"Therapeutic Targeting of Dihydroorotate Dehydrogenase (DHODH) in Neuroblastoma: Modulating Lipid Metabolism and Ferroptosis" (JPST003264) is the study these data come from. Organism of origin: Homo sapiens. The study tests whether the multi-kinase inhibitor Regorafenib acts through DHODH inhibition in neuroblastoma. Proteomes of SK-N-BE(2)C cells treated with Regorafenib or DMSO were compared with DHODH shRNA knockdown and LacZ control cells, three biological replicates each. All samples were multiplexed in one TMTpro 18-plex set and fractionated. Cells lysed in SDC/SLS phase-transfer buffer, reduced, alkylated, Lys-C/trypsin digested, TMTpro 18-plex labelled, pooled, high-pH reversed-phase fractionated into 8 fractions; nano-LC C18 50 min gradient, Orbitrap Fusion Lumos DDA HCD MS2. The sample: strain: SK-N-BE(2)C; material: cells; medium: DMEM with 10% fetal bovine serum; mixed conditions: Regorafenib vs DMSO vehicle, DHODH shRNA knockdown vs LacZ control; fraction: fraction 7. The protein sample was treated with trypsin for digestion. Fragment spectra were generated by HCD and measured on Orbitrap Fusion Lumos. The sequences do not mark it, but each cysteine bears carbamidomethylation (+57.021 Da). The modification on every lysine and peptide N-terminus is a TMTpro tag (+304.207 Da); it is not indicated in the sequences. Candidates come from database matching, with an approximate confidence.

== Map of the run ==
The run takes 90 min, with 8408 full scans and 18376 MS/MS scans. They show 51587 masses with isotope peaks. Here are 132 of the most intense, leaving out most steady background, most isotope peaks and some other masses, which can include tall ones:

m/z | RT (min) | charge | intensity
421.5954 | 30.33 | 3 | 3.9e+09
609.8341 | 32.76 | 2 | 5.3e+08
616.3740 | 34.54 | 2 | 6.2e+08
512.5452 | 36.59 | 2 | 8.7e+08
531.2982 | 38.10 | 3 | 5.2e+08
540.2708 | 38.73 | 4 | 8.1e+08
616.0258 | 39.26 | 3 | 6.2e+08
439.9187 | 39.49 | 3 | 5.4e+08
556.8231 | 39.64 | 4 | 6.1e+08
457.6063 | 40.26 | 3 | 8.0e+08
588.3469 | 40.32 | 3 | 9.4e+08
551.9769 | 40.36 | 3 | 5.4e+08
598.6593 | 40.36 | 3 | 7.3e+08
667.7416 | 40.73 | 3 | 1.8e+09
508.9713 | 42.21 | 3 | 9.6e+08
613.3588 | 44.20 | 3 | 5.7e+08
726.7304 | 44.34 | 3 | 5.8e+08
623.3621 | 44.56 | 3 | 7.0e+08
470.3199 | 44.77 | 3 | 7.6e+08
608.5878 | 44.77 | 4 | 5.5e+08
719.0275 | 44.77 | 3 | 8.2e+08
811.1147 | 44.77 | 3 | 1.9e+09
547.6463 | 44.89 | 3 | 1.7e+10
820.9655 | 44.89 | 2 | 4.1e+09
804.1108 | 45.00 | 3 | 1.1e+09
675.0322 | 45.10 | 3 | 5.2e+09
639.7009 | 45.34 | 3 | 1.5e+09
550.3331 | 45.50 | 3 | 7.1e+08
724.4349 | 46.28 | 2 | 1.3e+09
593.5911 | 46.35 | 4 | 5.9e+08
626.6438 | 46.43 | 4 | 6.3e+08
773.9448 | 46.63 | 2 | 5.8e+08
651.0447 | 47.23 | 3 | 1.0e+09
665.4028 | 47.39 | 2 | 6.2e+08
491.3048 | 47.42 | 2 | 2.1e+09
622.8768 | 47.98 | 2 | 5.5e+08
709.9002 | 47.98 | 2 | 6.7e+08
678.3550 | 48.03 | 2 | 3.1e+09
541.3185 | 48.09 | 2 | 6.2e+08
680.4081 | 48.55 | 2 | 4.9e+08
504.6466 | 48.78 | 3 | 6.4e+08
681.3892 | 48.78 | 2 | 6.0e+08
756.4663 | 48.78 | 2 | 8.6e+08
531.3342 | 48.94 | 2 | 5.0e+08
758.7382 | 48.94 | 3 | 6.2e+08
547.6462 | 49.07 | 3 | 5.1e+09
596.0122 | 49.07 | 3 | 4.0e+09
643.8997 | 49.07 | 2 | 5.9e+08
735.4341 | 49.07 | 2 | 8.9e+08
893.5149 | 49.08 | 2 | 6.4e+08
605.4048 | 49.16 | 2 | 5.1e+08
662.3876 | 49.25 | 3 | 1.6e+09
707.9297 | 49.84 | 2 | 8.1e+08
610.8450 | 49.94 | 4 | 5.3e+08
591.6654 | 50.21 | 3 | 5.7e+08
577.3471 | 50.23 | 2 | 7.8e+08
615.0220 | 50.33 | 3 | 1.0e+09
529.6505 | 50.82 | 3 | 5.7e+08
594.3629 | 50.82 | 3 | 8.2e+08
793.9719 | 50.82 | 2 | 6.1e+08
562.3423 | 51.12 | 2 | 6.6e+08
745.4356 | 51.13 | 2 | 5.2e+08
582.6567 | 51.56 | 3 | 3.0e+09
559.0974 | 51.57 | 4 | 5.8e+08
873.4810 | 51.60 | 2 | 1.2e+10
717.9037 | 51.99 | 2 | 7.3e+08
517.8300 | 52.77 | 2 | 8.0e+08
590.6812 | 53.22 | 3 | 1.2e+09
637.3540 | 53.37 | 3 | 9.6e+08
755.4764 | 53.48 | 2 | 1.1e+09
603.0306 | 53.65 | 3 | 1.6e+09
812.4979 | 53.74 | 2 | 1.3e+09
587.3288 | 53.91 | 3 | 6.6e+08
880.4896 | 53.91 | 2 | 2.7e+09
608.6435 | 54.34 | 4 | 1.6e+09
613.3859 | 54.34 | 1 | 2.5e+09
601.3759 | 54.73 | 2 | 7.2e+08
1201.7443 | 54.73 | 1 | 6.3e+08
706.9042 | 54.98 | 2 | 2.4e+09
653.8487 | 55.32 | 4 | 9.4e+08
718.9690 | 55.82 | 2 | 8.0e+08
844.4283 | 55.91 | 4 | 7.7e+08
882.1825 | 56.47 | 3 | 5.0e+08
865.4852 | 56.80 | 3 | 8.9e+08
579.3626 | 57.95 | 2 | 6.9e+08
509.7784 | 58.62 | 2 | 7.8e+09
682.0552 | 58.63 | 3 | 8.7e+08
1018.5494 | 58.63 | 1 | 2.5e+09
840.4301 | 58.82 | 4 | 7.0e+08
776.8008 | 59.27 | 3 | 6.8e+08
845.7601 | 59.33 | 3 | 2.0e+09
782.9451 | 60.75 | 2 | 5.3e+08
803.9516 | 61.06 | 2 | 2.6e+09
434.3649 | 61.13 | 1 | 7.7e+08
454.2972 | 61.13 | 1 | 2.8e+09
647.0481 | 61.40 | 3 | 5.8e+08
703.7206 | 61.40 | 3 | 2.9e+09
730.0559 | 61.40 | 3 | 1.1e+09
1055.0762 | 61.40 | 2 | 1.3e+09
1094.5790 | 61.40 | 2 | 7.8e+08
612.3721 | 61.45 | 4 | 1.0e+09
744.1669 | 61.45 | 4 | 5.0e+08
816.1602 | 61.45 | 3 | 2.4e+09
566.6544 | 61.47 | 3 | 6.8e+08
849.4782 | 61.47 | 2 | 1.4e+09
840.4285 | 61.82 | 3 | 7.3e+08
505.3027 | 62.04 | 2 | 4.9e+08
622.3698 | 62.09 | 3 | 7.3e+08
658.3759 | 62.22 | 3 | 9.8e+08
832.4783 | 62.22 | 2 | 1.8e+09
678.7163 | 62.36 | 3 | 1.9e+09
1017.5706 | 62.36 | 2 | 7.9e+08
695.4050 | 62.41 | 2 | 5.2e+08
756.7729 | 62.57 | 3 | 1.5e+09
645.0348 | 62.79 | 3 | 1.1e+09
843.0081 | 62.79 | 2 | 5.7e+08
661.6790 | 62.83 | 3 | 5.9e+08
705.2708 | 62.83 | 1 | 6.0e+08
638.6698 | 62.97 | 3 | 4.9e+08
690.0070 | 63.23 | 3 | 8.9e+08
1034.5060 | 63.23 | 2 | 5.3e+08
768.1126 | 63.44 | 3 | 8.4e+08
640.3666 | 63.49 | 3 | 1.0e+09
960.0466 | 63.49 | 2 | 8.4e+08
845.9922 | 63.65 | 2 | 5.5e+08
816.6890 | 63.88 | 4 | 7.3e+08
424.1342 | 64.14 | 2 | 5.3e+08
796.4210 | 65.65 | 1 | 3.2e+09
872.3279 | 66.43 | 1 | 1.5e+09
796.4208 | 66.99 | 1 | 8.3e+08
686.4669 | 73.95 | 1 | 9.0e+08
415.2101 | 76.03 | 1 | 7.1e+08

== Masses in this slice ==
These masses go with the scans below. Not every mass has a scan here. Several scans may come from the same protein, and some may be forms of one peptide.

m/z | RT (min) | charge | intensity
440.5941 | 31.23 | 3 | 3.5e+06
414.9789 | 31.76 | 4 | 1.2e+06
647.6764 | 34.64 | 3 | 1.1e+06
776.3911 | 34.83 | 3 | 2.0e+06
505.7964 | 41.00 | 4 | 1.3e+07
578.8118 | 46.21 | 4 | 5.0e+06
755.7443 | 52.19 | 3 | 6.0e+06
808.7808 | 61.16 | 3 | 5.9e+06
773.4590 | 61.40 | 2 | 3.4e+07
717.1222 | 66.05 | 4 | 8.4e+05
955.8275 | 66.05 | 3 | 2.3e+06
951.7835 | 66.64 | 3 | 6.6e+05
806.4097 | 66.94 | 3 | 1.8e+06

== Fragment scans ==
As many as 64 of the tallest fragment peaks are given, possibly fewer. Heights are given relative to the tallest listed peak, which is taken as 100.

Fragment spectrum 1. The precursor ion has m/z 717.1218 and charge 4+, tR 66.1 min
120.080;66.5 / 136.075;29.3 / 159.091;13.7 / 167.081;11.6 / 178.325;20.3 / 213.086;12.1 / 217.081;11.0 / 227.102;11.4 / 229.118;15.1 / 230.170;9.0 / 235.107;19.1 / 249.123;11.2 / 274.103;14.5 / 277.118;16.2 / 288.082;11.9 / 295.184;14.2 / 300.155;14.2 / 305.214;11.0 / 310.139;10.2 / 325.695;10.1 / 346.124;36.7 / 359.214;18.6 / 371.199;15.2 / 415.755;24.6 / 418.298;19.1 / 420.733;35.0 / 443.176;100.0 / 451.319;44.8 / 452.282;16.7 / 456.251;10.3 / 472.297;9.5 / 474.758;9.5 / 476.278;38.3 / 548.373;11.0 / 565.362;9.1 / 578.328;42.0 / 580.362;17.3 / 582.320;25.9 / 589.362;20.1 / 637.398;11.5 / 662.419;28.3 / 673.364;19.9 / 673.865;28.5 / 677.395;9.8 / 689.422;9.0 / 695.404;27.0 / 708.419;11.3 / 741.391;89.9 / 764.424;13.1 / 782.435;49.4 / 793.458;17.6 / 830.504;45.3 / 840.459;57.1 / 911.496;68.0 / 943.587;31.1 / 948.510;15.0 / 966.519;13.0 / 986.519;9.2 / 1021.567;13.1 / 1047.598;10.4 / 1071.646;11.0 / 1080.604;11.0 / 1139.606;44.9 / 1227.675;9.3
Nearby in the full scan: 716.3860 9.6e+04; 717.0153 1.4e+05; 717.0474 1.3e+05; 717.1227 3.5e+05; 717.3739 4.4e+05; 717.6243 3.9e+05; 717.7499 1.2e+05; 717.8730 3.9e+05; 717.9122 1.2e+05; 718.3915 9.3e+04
Labelled peaks: 120.080 -> imm. F; 136.075 -> imm. Y; 305.214 -> intact tag; 451.319 -> y1; 452.282 -> b1; 580.362 -> y2; 662.419 -> b3; 708.419 -> y3; 793.458 -> b4; 1021.567 -> b6; 1047.598 -> y6
Suggested sequence: FPLMLDMYELCTPELQEK
Confidence: 90%
Source protein: Ubiquitin carboxyl-terminal hydrolase 14 (USP14, P54578)

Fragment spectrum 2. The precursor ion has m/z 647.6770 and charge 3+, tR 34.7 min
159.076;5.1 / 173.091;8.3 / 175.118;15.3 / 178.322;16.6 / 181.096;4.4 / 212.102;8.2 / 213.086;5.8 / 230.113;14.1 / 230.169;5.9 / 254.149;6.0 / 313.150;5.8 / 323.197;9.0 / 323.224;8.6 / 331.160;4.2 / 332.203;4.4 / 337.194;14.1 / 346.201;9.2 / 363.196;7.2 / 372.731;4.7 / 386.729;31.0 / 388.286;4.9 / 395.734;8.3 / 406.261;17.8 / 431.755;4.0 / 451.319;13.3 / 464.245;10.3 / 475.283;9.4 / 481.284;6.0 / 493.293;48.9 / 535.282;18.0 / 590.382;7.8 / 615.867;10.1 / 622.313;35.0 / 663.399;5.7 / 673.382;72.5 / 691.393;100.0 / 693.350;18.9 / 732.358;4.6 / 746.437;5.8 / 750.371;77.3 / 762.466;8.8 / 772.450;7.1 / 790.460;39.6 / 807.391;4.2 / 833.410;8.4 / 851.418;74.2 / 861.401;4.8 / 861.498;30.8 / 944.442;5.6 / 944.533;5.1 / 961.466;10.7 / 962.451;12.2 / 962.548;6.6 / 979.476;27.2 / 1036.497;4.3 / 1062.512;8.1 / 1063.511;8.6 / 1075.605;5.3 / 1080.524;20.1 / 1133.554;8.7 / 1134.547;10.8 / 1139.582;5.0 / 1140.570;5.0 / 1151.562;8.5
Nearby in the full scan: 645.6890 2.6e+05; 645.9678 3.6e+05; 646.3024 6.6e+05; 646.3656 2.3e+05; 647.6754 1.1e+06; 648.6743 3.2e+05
Labelled peaks: 159.076 -> TG internal; 173.091 -> AT internal; 175.118 -> y1; 212.102 -> TQ-H2O internal; 230.113 -> TQ internal; 313.150 -> TQT-H2O internal; 331.160 -> TQT internal; 363.196 -> y3; 406.261 -> b1; 464.245 -> y4; 475.283 -> b2-H2O; 493.293 -> b2; 535.282 -> y5; 622.313 -> y6; 663.399 -> a4; 673.382 -> b4-H2O; 691.393 -> b4; 693.350 -> y7; 732.358 -> y8-H2O; 750.371 -> y8; 762.466 -> a5; 772.450 -> b5-H2O; 790.460 -> b5; 833.410 -> y9-H2O; 851.418 -> y9; 861.498 -> b6; 944.533 -> b7-H2O; 961.466 -> y10-H2O; 962.451 -> y10-NH3; 962.548 -> b7; 979.476 -> y10; 1062.512 -> y11-H2O; 1063.511 -> y11-H2O+i; 1080.524 -> y11; 1133.554 -> y12-H2O; 1151.562 -> y12
Suggested sequence: TSPTVATQTGASATSTR
Confidence: 99%
Source protein: Protein FAM117B (FAM117B, Q6P1L5)

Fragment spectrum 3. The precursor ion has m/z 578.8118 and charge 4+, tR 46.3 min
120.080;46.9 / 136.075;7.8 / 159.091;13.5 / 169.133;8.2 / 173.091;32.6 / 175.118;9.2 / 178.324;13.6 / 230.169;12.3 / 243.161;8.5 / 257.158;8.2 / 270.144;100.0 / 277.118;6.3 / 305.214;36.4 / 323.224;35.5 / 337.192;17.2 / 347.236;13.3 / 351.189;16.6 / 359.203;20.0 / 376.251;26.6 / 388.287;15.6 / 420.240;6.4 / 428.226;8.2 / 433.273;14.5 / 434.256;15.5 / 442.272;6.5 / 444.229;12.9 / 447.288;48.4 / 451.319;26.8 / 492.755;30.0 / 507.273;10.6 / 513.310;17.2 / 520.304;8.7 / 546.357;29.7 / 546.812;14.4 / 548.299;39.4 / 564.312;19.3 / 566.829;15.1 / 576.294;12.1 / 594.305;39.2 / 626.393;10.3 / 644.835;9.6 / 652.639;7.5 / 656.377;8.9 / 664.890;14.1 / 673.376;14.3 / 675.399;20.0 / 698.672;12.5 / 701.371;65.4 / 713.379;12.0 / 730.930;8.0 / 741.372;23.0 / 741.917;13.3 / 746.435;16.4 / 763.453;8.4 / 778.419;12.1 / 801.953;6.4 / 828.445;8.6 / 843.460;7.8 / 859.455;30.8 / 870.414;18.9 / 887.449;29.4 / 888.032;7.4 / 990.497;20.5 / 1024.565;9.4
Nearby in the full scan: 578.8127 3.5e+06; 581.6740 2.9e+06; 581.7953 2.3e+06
Labelled peaks: 120.080 -> imm. F; 175.118 -> y1; 305.214 -> intact tag; 434.256 -> b1; 520.304 -> a2; 548.299 -> b2; 778.419 -> y6; 990.497 -> y8
Suggested sequence: ENPPM(ox)KPDFSQLQR as its M+1 isotope
Confidence: 30%
Not ruled out: other, 70%
Source protein: Histone chaperone ASF1B (ASF1B, Q9NVP2), if the peptide is right

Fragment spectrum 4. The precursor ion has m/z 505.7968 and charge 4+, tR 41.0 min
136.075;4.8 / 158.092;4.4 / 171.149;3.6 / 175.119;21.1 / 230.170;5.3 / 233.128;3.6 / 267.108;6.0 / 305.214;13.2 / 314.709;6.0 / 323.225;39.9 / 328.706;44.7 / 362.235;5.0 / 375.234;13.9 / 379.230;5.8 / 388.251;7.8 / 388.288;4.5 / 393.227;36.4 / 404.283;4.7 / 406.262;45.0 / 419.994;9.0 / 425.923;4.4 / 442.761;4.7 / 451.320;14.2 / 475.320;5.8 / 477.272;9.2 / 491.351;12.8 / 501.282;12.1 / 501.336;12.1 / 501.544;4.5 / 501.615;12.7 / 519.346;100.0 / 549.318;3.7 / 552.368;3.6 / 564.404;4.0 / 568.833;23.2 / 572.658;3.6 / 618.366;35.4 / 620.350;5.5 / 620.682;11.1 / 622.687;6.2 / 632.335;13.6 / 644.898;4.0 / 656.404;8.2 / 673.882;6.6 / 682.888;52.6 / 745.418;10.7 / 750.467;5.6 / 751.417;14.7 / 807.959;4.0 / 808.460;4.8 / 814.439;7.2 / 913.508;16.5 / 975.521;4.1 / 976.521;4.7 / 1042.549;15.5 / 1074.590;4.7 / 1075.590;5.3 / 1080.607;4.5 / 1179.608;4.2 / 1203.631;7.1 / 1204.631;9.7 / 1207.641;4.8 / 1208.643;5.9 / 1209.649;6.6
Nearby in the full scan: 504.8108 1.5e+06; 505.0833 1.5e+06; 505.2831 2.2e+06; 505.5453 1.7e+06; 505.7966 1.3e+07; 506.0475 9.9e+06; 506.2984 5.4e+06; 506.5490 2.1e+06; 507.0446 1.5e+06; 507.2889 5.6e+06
Labelled peaks: -
Suggested sequence: none found

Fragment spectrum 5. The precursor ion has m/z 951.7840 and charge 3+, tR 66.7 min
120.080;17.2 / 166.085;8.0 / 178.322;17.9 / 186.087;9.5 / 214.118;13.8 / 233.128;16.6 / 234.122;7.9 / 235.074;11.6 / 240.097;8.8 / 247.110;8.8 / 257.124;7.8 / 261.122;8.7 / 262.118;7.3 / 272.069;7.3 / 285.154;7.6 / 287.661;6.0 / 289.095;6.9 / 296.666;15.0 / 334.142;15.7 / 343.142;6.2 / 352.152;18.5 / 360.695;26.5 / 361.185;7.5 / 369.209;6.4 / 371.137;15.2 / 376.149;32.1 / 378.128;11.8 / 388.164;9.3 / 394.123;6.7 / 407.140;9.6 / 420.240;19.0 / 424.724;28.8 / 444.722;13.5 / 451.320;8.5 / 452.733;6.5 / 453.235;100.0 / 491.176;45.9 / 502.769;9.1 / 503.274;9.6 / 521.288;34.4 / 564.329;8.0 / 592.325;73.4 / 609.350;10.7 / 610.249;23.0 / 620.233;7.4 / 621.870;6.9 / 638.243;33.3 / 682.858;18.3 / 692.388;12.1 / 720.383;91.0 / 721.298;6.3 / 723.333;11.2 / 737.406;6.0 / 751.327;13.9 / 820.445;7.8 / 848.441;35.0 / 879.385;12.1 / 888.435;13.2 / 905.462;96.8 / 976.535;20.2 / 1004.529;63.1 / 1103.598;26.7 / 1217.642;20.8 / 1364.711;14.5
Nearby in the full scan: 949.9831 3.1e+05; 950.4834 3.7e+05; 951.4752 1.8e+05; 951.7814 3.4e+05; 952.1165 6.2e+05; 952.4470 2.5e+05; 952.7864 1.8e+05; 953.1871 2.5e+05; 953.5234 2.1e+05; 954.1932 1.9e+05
Labelled peaks: 120.080 -> imm. F; 186.087 -> QG internal; 214.118 -> VN internal; 233.128 -> PY-CO internal; 234.122 -> NF-CO internal; 235.074 -> M(ox)S internal; 247.110 -> VM(ox) internal; 257.124 -> QQ internal; 261.122 -> PY internal; 262.118 -> NF internal; 285.154 -> QGV internal; 289.095 -> QC internal; 334.142 -> y3-H2O; 352.152 -> y3; 361.185 -> VNF internal; 376.149 -> PYD internal; 378.128 -> DDF internal; 388.164 -> QCV internal; 394.123 -> YDD internal; 407.140 -> CVM(ox) internal; 420.240 -> b1; 491.176 -> PYDD internal; 503.274 -> b2-H2O; 521.288 -> b2; 564.329 -> a3; 592.325 -> b3; 638.243 -> PYDDF internal; 692.388 -> a4; 720.383 -> b4; 721.298 -> y6-H2O; 751.327 -> PYDDFI internal; 820.445 -> a5; 848.441 -> b5; 888.435 -> b6-NH3; 905.462 -> b6; 976.535 -> a7; 1004.529 -> b7; 1103.598 -> b8; 1217.642 -> b9; 1364.711 -> b10
Suggested sequence: DTAQQGVVNFPYDDFIQCVM(ox)SV
Confidence: 99%
Source protein: Sorcin (SRI, P30626)

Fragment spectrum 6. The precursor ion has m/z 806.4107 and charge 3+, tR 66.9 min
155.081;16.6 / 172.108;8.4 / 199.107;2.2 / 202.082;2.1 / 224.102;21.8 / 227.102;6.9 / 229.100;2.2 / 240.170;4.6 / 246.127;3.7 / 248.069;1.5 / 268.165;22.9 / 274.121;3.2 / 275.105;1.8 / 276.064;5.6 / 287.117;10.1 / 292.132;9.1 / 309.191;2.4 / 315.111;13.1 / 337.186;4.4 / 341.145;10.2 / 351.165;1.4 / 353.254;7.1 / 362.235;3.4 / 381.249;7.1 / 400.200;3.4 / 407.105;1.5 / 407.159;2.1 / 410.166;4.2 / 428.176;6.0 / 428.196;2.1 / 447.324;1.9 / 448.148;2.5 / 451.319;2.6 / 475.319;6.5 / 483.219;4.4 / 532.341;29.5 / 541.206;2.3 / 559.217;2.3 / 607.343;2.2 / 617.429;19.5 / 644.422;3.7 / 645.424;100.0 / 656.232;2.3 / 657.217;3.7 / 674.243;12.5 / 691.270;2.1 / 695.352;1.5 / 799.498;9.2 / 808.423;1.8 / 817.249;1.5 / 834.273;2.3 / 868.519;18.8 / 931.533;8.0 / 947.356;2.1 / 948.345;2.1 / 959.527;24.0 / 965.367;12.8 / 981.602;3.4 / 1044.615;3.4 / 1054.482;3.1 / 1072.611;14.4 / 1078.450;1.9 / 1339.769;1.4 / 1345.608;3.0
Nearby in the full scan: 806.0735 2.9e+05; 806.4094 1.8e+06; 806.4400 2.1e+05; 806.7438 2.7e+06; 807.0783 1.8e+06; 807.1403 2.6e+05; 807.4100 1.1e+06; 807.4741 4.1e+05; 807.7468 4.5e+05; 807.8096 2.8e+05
Labelled peaks: 155.081 -> PG internal; 199.107 -> PE-CO internal; 202.082 -> NS internal; 227.102 -> PE internal; 248.069 -> DC-CO internal; 268.165 -> GLP internal; 274.121 -> y2-H2O; 276.064 -> DC internal; 292.132 -> y2; 315.111 -> PGC internal; 341.145 -> PEN internal; 362.235 -> b1; 381.249 -> LGLP internal; 407.105 -> MDC internal; 407.159 -> y3; 428.176 -> PENS internal; 428.196 -> LPGC internal; 447.324 -> a2; 448.148 -> NSMD internal; 475.319 -> b2; 532.341 -> b3; 559.217 -> PENSM internal; 607.343 -> PGLLPE internal; 617.429 -> a4; 645.424 -> b4; 674.243 -> PENSMD internal; 799.498 -> b6; 931.533 -> a7; 947.356 -> y8-H2O; 948.345 -> y8-NH3; 959.527 -> b7; 965.367 -> y8; 1044.615 -> a8; 1072.611 -> b8; 1078.450 -> y9; 1339.769 -> b11; 1345.608 -> y12
Suggested sequence: GLGLPGCIPGLLPENSMDCI
Confidence: 99%
Source protein: Histone chaperone ASF1B (ASF1B, Q9NVP2)

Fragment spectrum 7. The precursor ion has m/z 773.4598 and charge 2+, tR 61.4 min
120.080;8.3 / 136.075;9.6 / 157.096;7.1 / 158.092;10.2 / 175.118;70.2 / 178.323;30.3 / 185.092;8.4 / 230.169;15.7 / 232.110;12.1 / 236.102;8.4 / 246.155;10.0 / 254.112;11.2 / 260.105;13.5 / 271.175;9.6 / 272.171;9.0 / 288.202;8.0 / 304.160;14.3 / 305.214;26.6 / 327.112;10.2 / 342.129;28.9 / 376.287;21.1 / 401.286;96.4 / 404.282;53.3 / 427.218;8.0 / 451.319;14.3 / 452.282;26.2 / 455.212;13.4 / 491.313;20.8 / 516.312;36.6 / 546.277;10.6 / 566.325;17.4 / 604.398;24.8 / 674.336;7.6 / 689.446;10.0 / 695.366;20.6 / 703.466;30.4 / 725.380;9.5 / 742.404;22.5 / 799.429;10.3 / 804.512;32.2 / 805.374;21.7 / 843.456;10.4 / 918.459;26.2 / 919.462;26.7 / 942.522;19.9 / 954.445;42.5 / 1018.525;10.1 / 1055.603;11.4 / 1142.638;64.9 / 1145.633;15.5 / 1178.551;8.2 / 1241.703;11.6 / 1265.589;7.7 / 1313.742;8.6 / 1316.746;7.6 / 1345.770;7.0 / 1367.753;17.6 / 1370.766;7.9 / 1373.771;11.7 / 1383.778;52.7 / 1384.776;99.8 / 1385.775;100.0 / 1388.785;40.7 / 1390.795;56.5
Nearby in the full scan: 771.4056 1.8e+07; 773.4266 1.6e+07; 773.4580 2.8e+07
Labelled peaks: 158.092 -> y1-NH3; 175.118 -> y1; 271.175 -> y2-NH3; 288.202 -> y2; 305.214 -> intact tag; 342.129 -> PED internal; 376.287 -> a1; 401.286 -> y3; 404.282 -> b1; 427.218 -> VTPE internal; 455.212 -> PEDI internal; 491.313 -> b2; 516.312 -> y4; 604.398 -> b3; 703.466 -> b4; 725.380 -> y6-NH3; 742.404 -> y6; 804.512 -> b5; 843.456 -> y7; 942.522 -> y8; 1055.603 -> y9; 1142.638 -> y10; 1145.633 -> b8
Suggested sequence: VSIVTPEDILR
Confidence: 99%
Source protein: Ubiquitin carboxyl-terminal hydrolase 14 (USP14, P54578)

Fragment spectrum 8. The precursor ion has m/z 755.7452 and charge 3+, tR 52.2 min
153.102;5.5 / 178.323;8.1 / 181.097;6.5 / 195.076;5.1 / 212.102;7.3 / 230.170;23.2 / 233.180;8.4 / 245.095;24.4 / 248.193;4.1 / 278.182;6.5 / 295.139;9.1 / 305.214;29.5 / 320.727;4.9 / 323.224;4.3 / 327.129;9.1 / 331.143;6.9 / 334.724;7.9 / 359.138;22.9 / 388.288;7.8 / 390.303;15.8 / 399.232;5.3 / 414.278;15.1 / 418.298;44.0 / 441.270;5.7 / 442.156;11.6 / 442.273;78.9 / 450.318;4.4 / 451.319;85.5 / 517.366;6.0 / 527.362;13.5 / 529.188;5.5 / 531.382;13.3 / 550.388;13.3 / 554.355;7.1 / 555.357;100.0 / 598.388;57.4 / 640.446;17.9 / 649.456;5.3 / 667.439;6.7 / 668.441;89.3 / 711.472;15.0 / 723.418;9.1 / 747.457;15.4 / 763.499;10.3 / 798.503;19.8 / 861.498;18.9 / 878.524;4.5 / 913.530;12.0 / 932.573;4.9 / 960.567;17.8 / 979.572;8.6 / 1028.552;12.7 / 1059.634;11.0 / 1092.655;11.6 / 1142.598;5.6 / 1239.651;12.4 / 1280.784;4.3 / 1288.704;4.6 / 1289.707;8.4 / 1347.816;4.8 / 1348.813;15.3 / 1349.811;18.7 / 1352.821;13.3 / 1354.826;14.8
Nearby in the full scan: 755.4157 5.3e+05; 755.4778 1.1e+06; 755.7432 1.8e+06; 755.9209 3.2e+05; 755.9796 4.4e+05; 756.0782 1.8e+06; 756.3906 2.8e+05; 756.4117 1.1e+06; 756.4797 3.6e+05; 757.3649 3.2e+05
Labelled peaks: 212.102 -> NP internal; 245.095 -> PM(ox) internal; 278.182 -> b2(2+); 305.214 -> intact tag; 327.129 -> PND internal; 334.724 -> b3(2+); 359.138 -> PM(ox)N internal; 414.278 -> a1; 442.156 -> PNDD internal; 442.273 -> b1; 451.319 -> y1; 527.362 -> a2; 529.188 -> PNDDS internal; 555.357 -> b2; 598.388 -> y2; 640.446 -> a3; 668.441 -> b3; 711.472 -> y3; 798.503 -> y4; 913.530 -> y5; 1028.552 -> y6; 1142.598 -> y7; 1239.651 -> y8; 1288.704 -> b9-CH4SO
Suggested sequence: HLIPM(ox)NPNDDSLFK
Confidence: 99%
Source protein: Plastin-1 (PLS1, Q14651)

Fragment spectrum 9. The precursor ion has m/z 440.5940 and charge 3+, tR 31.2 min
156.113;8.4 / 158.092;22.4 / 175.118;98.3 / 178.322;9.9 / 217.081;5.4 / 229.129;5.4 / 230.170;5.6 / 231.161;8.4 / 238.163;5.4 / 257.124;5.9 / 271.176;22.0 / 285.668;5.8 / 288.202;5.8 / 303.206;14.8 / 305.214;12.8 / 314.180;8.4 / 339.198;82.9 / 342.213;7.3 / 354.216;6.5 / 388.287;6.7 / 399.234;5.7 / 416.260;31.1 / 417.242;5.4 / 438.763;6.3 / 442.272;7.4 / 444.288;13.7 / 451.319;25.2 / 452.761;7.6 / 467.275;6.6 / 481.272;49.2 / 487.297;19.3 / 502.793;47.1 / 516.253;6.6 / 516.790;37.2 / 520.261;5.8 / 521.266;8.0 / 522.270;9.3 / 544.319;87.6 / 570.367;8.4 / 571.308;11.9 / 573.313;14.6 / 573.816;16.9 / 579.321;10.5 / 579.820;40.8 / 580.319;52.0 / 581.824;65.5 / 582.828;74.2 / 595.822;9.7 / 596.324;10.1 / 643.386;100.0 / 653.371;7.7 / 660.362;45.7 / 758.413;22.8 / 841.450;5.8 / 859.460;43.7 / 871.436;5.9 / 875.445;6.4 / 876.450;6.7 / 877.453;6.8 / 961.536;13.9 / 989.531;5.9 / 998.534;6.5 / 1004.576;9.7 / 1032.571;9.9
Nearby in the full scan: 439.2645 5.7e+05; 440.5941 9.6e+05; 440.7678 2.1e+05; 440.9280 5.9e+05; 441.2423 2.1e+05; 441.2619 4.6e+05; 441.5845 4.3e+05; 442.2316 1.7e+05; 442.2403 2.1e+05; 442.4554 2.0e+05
Labelled peaks: 158.092 -> y1-NH3; 175.118 -> y1; 217.081 -> TD internal; 231.161 -> b1(2+); 257.124 -> GAGA internal; 271.176 -> y2-NH3; 288.202 -> y2; 305.214 -> intact tag; 339.198 -> b3(2+); 342.213 -> y3-NH3; 399.234 -> y4-NH3; 416.260 -> y4; 417.242 -> b5(2+); 452.761 -> b6(2+); 481.272 -> b7(2+); 487.297 -> y5; 516.790 -> b8(2+); 544.319 -> y6; 643.386 -> y7; 660.362 -> b3-NH3; 758.413 -> y8; 841.450 -> y9-H2O; 859.460 -> y9; 961.536 -> b7; 1004.576 -> a8; 1032.571 -> b8
Suggested sequence: RTDVGAGALR
Confidence: 99%
Source protein: TP53-binding protein 1 (TP53BP1, Q12888)

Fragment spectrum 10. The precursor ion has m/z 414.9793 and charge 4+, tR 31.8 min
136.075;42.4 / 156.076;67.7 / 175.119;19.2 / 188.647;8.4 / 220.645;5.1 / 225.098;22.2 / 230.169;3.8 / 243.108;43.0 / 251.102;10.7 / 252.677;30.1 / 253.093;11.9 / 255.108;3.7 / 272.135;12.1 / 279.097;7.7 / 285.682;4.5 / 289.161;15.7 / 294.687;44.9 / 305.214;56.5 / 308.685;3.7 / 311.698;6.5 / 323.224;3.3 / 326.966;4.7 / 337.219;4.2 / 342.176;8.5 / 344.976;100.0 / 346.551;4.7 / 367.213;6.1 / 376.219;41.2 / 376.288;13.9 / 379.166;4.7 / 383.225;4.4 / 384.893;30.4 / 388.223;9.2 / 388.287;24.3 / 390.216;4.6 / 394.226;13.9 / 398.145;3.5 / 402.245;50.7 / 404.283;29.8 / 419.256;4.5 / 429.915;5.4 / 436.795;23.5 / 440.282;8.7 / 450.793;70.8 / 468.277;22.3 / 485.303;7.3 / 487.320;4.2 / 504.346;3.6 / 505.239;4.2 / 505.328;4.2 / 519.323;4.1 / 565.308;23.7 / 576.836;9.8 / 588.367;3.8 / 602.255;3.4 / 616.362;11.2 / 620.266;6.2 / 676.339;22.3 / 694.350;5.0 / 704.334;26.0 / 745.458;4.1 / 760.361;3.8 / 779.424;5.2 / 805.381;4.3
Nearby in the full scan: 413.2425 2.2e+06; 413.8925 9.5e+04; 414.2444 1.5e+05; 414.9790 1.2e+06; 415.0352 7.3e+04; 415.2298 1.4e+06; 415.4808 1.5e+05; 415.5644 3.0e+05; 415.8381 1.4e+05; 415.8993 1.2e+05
Labelled peaks: 136.075 -> imm. Y; 156.076 -> y1; 225.098 -> y2-H2O; 243.108 -> y2; 305.214 -> intact tag; 342.176 -> y3; 346.551 -> b3(3+); 379.166 -> y6(2+); 384.893 -> b4(3+); 440.282 -> a1; 450.793 -> b2(2+); 468.277 -> b1; 505.239 -> y4; 519.323 -> b3(2+); 576.836 -> b4(2+); 602.255 -> y5-H2O; 620.266 -> y5
Suggested sequence: YKHDYVSH
Confidence: 99%
Source protein: TP53-binding protein 1 (TP53BP1, Q12888)

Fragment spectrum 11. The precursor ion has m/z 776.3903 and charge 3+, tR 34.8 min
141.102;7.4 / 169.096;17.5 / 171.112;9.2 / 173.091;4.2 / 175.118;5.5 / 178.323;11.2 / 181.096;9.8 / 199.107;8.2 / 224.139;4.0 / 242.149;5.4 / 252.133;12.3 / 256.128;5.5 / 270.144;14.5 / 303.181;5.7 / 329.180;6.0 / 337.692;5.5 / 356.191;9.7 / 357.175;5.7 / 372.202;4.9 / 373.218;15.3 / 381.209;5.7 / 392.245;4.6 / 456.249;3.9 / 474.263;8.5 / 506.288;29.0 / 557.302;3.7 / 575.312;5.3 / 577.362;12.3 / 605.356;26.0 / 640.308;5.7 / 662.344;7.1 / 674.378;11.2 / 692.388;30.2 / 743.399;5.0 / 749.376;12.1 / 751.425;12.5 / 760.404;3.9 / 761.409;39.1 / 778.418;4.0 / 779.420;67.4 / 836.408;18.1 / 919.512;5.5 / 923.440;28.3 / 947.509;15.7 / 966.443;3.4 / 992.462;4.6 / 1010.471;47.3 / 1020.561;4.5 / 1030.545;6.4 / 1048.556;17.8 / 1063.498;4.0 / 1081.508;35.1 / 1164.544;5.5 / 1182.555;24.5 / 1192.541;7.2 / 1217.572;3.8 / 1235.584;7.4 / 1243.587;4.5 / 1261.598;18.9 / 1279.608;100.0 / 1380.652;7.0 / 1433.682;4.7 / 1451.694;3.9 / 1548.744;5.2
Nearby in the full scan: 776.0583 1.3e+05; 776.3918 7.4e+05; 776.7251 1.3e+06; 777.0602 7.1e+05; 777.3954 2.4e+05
Labelled peaks: 141.102 -> PA-CO internal; 169.096 -> PA internal; 171.112 -> TP-CO internal; 173.091 -> AT internal; 175.118 -> y1; 181.096 -> TP-H2O internal; 199.107 -> TP internal; 252.133 -> PAT-H2O internal; 256.128 -> SPA internal; 270.144 -> PAT internal; 356.191 -> y3-NH3; 357.175 -> SPAT internal; 373.218 -> y3; 392.245 -> b1; 474.263 -> y4; 506.288 -> b2; 557.302 -> y5-H2O; 575.312 -> y5; 577.362 -> a3; 605.356 -> b3; 640.308 -> y13(2+); 662.344 -> y6; 674.378 -> b4-H2O; 692.388 -> b4; 749.376 -> y7; 751.425 -> a5; 761.409 -> b5-H2O; 779.420 -> b5; 836.408 -> y8; 919.512 -> a7; 923.440 -> y9; 947.509 -> b7; 992.462 -> y10-H2O; 1010.471 -> y10; 1020.561 -> a8; 1030.545 -> b8-H2O; 1048.556 -> b8; 1063.498 -> y11-H2O; 1081.508 -> y11; 1164.544 -> y12-H2O; 1182.555 -> y12; 1261.598 -> y13-H2O; 1279.608 -> y13; 1380.652 -> y14; 1433.682 -> y15-H2O; 1451.694 -> y15; 1548.744 -> y16
Suggested sequence: SNVSSPATPTASSSSSTTPTR
Confidence: 99%
Source protein: TP53-binding protein 1 (TP53BP1, Q12888)

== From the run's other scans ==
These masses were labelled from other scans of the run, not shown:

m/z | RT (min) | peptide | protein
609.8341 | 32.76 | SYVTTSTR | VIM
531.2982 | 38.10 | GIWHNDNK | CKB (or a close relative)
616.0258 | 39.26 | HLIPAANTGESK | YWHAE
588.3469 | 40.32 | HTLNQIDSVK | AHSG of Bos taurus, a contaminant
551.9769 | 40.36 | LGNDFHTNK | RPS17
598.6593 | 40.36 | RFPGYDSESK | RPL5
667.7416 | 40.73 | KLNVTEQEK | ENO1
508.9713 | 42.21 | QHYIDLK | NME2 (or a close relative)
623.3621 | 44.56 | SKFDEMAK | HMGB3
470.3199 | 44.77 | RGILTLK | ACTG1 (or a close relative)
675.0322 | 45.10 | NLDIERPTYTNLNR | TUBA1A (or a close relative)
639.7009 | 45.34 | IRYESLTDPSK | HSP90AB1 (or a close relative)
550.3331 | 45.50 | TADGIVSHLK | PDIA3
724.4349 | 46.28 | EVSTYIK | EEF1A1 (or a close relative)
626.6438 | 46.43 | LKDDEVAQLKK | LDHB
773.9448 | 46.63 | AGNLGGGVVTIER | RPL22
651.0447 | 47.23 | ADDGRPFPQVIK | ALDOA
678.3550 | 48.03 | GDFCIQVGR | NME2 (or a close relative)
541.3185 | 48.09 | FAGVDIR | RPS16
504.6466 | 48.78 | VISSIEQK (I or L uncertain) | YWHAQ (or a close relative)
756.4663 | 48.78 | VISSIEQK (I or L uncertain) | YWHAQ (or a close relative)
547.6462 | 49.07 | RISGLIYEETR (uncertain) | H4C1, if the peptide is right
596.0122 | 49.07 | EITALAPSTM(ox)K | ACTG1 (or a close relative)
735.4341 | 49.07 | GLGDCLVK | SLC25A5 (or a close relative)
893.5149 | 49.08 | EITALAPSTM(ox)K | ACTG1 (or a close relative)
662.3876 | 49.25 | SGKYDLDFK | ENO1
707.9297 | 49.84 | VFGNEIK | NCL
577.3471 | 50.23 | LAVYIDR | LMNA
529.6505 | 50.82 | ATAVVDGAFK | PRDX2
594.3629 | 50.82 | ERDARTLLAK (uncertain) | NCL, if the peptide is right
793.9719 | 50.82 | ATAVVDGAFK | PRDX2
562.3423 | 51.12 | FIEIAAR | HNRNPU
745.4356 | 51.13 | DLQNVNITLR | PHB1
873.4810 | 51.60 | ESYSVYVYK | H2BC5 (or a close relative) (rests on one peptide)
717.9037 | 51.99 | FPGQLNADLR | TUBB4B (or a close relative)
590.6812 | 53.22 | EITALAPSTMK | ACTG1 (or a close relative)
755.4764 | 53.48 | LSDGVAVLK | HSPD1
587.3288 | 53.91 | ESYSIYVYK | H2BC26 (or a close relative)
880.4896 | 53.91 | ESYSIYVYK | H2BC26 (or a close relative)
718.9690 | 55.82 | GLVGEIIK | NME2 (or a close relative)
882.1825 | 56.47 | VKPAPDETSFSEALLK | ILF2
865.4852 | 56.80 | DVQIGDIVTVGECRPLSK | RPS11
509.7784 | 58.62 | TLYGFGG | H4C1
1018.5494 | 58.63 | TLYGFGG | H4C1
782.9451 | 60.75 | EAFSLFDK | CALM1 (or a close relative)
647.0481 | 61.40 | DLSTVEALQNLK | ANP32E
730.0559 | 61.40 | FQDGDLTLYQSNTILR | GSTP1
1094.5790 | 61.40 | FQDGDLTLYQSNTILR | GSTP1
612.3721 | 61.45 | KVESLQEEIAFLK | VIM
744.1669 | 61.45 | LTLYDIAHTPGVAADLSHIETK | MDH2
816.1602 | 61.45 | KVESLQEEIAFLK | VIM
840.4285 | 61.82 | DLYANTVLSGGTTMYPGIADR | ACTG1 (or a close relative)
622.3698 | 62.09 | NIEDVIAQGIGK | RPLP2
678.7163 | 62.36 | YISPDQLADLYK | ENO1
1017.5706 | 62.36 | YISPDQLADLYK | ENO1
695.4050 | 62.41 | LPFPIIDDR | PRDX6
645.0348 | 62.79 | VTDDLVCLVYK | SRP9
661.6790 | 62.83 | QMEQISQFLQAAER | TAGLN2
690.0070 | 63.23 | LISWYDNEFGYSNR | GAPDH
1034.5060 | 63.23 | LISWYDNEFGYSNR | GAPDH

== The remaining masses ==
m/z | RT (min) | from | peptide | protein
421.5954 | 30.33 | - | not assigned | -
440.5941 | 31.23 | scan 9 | RTDVGAGALR | TP53BP1
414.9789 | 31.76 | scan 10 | YKHDYVSH | TP53BP1
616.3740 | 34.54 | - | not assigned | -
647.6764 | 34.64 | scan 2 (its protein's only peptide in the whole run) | TSPTVATQTGASATSTR | FAM117B (rests on one peptide)
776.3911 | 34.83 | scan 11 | SNVSSPATPTASSSSSTTPTR | TP53BP1
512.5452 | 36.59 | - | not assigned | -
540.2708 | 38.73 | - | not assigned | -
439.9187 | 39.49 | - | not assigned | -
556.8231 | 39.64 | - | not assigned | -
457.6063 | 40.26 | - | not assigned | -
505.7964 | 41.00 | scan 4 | not assigned | -
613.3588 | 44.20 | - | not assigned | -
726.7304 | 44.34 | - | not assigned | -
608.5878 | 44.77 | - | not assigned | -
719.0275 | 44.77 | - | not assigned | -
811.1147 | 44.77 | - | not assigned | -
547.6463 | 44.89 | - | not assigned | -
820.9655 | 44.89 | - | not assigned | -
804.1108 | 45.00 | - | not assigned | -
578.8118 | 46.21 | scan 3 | ENPPM(ox)KPDFSQLQR as its M+1 isotope (only a guess) | ASF1B, if the peptide is right
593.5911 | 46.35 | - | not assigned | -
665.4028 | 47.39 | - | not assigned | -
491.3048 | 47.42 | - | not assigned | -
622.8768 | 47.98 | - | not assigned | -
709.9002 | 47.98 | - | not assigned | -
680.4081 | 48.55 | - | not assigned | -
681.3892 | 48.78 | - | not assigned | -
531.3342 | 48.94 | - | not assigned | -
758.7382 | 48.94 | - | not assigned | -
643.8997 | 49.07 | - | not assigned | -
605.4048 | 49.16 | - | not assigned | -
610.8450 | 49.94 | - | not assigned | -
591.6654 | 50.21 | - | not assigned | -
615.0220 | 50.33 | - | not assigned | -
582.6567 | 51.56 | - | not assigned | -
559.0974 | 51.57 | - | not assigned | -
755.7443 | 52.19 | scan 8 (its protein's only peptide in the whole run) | HLIPM(ox)NPNDDSLFK | PLS1 (rests on one peptide)
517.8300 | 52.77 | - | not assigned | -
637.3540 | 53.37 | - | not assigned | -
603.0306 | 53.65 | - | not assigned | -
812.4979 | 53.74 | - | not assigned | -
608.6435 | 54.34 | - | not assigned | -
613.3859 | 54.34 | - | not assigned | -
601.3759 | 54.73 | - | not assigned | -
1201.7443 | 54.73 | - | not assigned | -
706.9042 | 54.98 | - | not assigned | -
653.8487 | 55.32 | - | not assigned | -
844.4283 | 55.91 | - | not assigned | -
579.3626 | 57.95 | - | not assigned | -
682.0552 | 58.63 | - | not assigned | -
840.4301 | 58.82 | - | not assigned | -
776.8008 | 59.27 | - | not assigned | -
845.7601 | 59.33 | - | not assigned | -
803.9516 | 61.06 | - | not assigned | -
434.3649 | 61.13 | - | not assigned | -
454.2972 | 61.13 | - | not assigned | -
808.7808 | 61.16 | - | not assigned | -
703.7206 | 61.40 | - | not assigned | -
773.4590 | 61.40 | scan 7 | VSIVTPEDILR | USP14
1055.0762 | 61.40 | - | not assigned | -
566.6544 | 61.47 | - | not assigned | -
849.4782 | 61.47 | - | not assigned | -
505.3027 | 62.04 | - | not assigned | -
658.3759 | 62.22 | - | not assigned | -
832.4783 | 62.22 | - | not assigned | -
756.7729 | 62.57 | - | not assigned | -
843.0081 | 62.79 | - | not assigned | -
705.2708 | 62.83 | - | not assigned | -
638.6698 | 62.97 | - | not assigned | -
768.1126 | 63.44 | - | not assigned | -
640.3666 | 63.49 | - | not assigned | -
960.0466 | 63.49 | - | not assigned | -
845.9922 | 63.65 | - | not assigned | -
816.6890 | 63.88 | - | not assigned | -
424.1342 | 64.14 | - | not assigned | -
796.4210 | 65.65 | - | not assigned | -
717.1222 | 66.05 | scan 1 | FPLMLDMYELCTPELQEK | USP14
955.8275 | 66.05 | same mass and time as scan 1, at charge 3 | FPLMLDMYELCTPELQEK | USP14
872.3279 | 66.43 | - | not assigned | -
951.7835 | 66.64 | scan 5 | DTAQQGVVNFPYDDFIQCVM(ox)SV | SRI
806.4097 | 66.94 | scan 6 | GLGLPGCIPGLLPENSMDCI | ASF1B
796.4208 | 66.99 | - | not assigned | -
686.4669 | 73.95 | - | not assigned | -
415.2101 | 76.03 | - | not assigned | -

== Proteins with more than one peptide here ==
- Scans 1 and 7: 2 peptides of Ubiquitin carboxyl-terminal hydrolase 14 (USP14, P54578). These scans cover residues 349-366 and 455-465 of its 494 residues.
- Scans 9, 10 and 11: 3 peptides of TP53-binding protein 1 (TP53BP1, Q12888). These scans cover residues 1449-1458, 1631-1651 and 1965-1972 of its 1972 residues.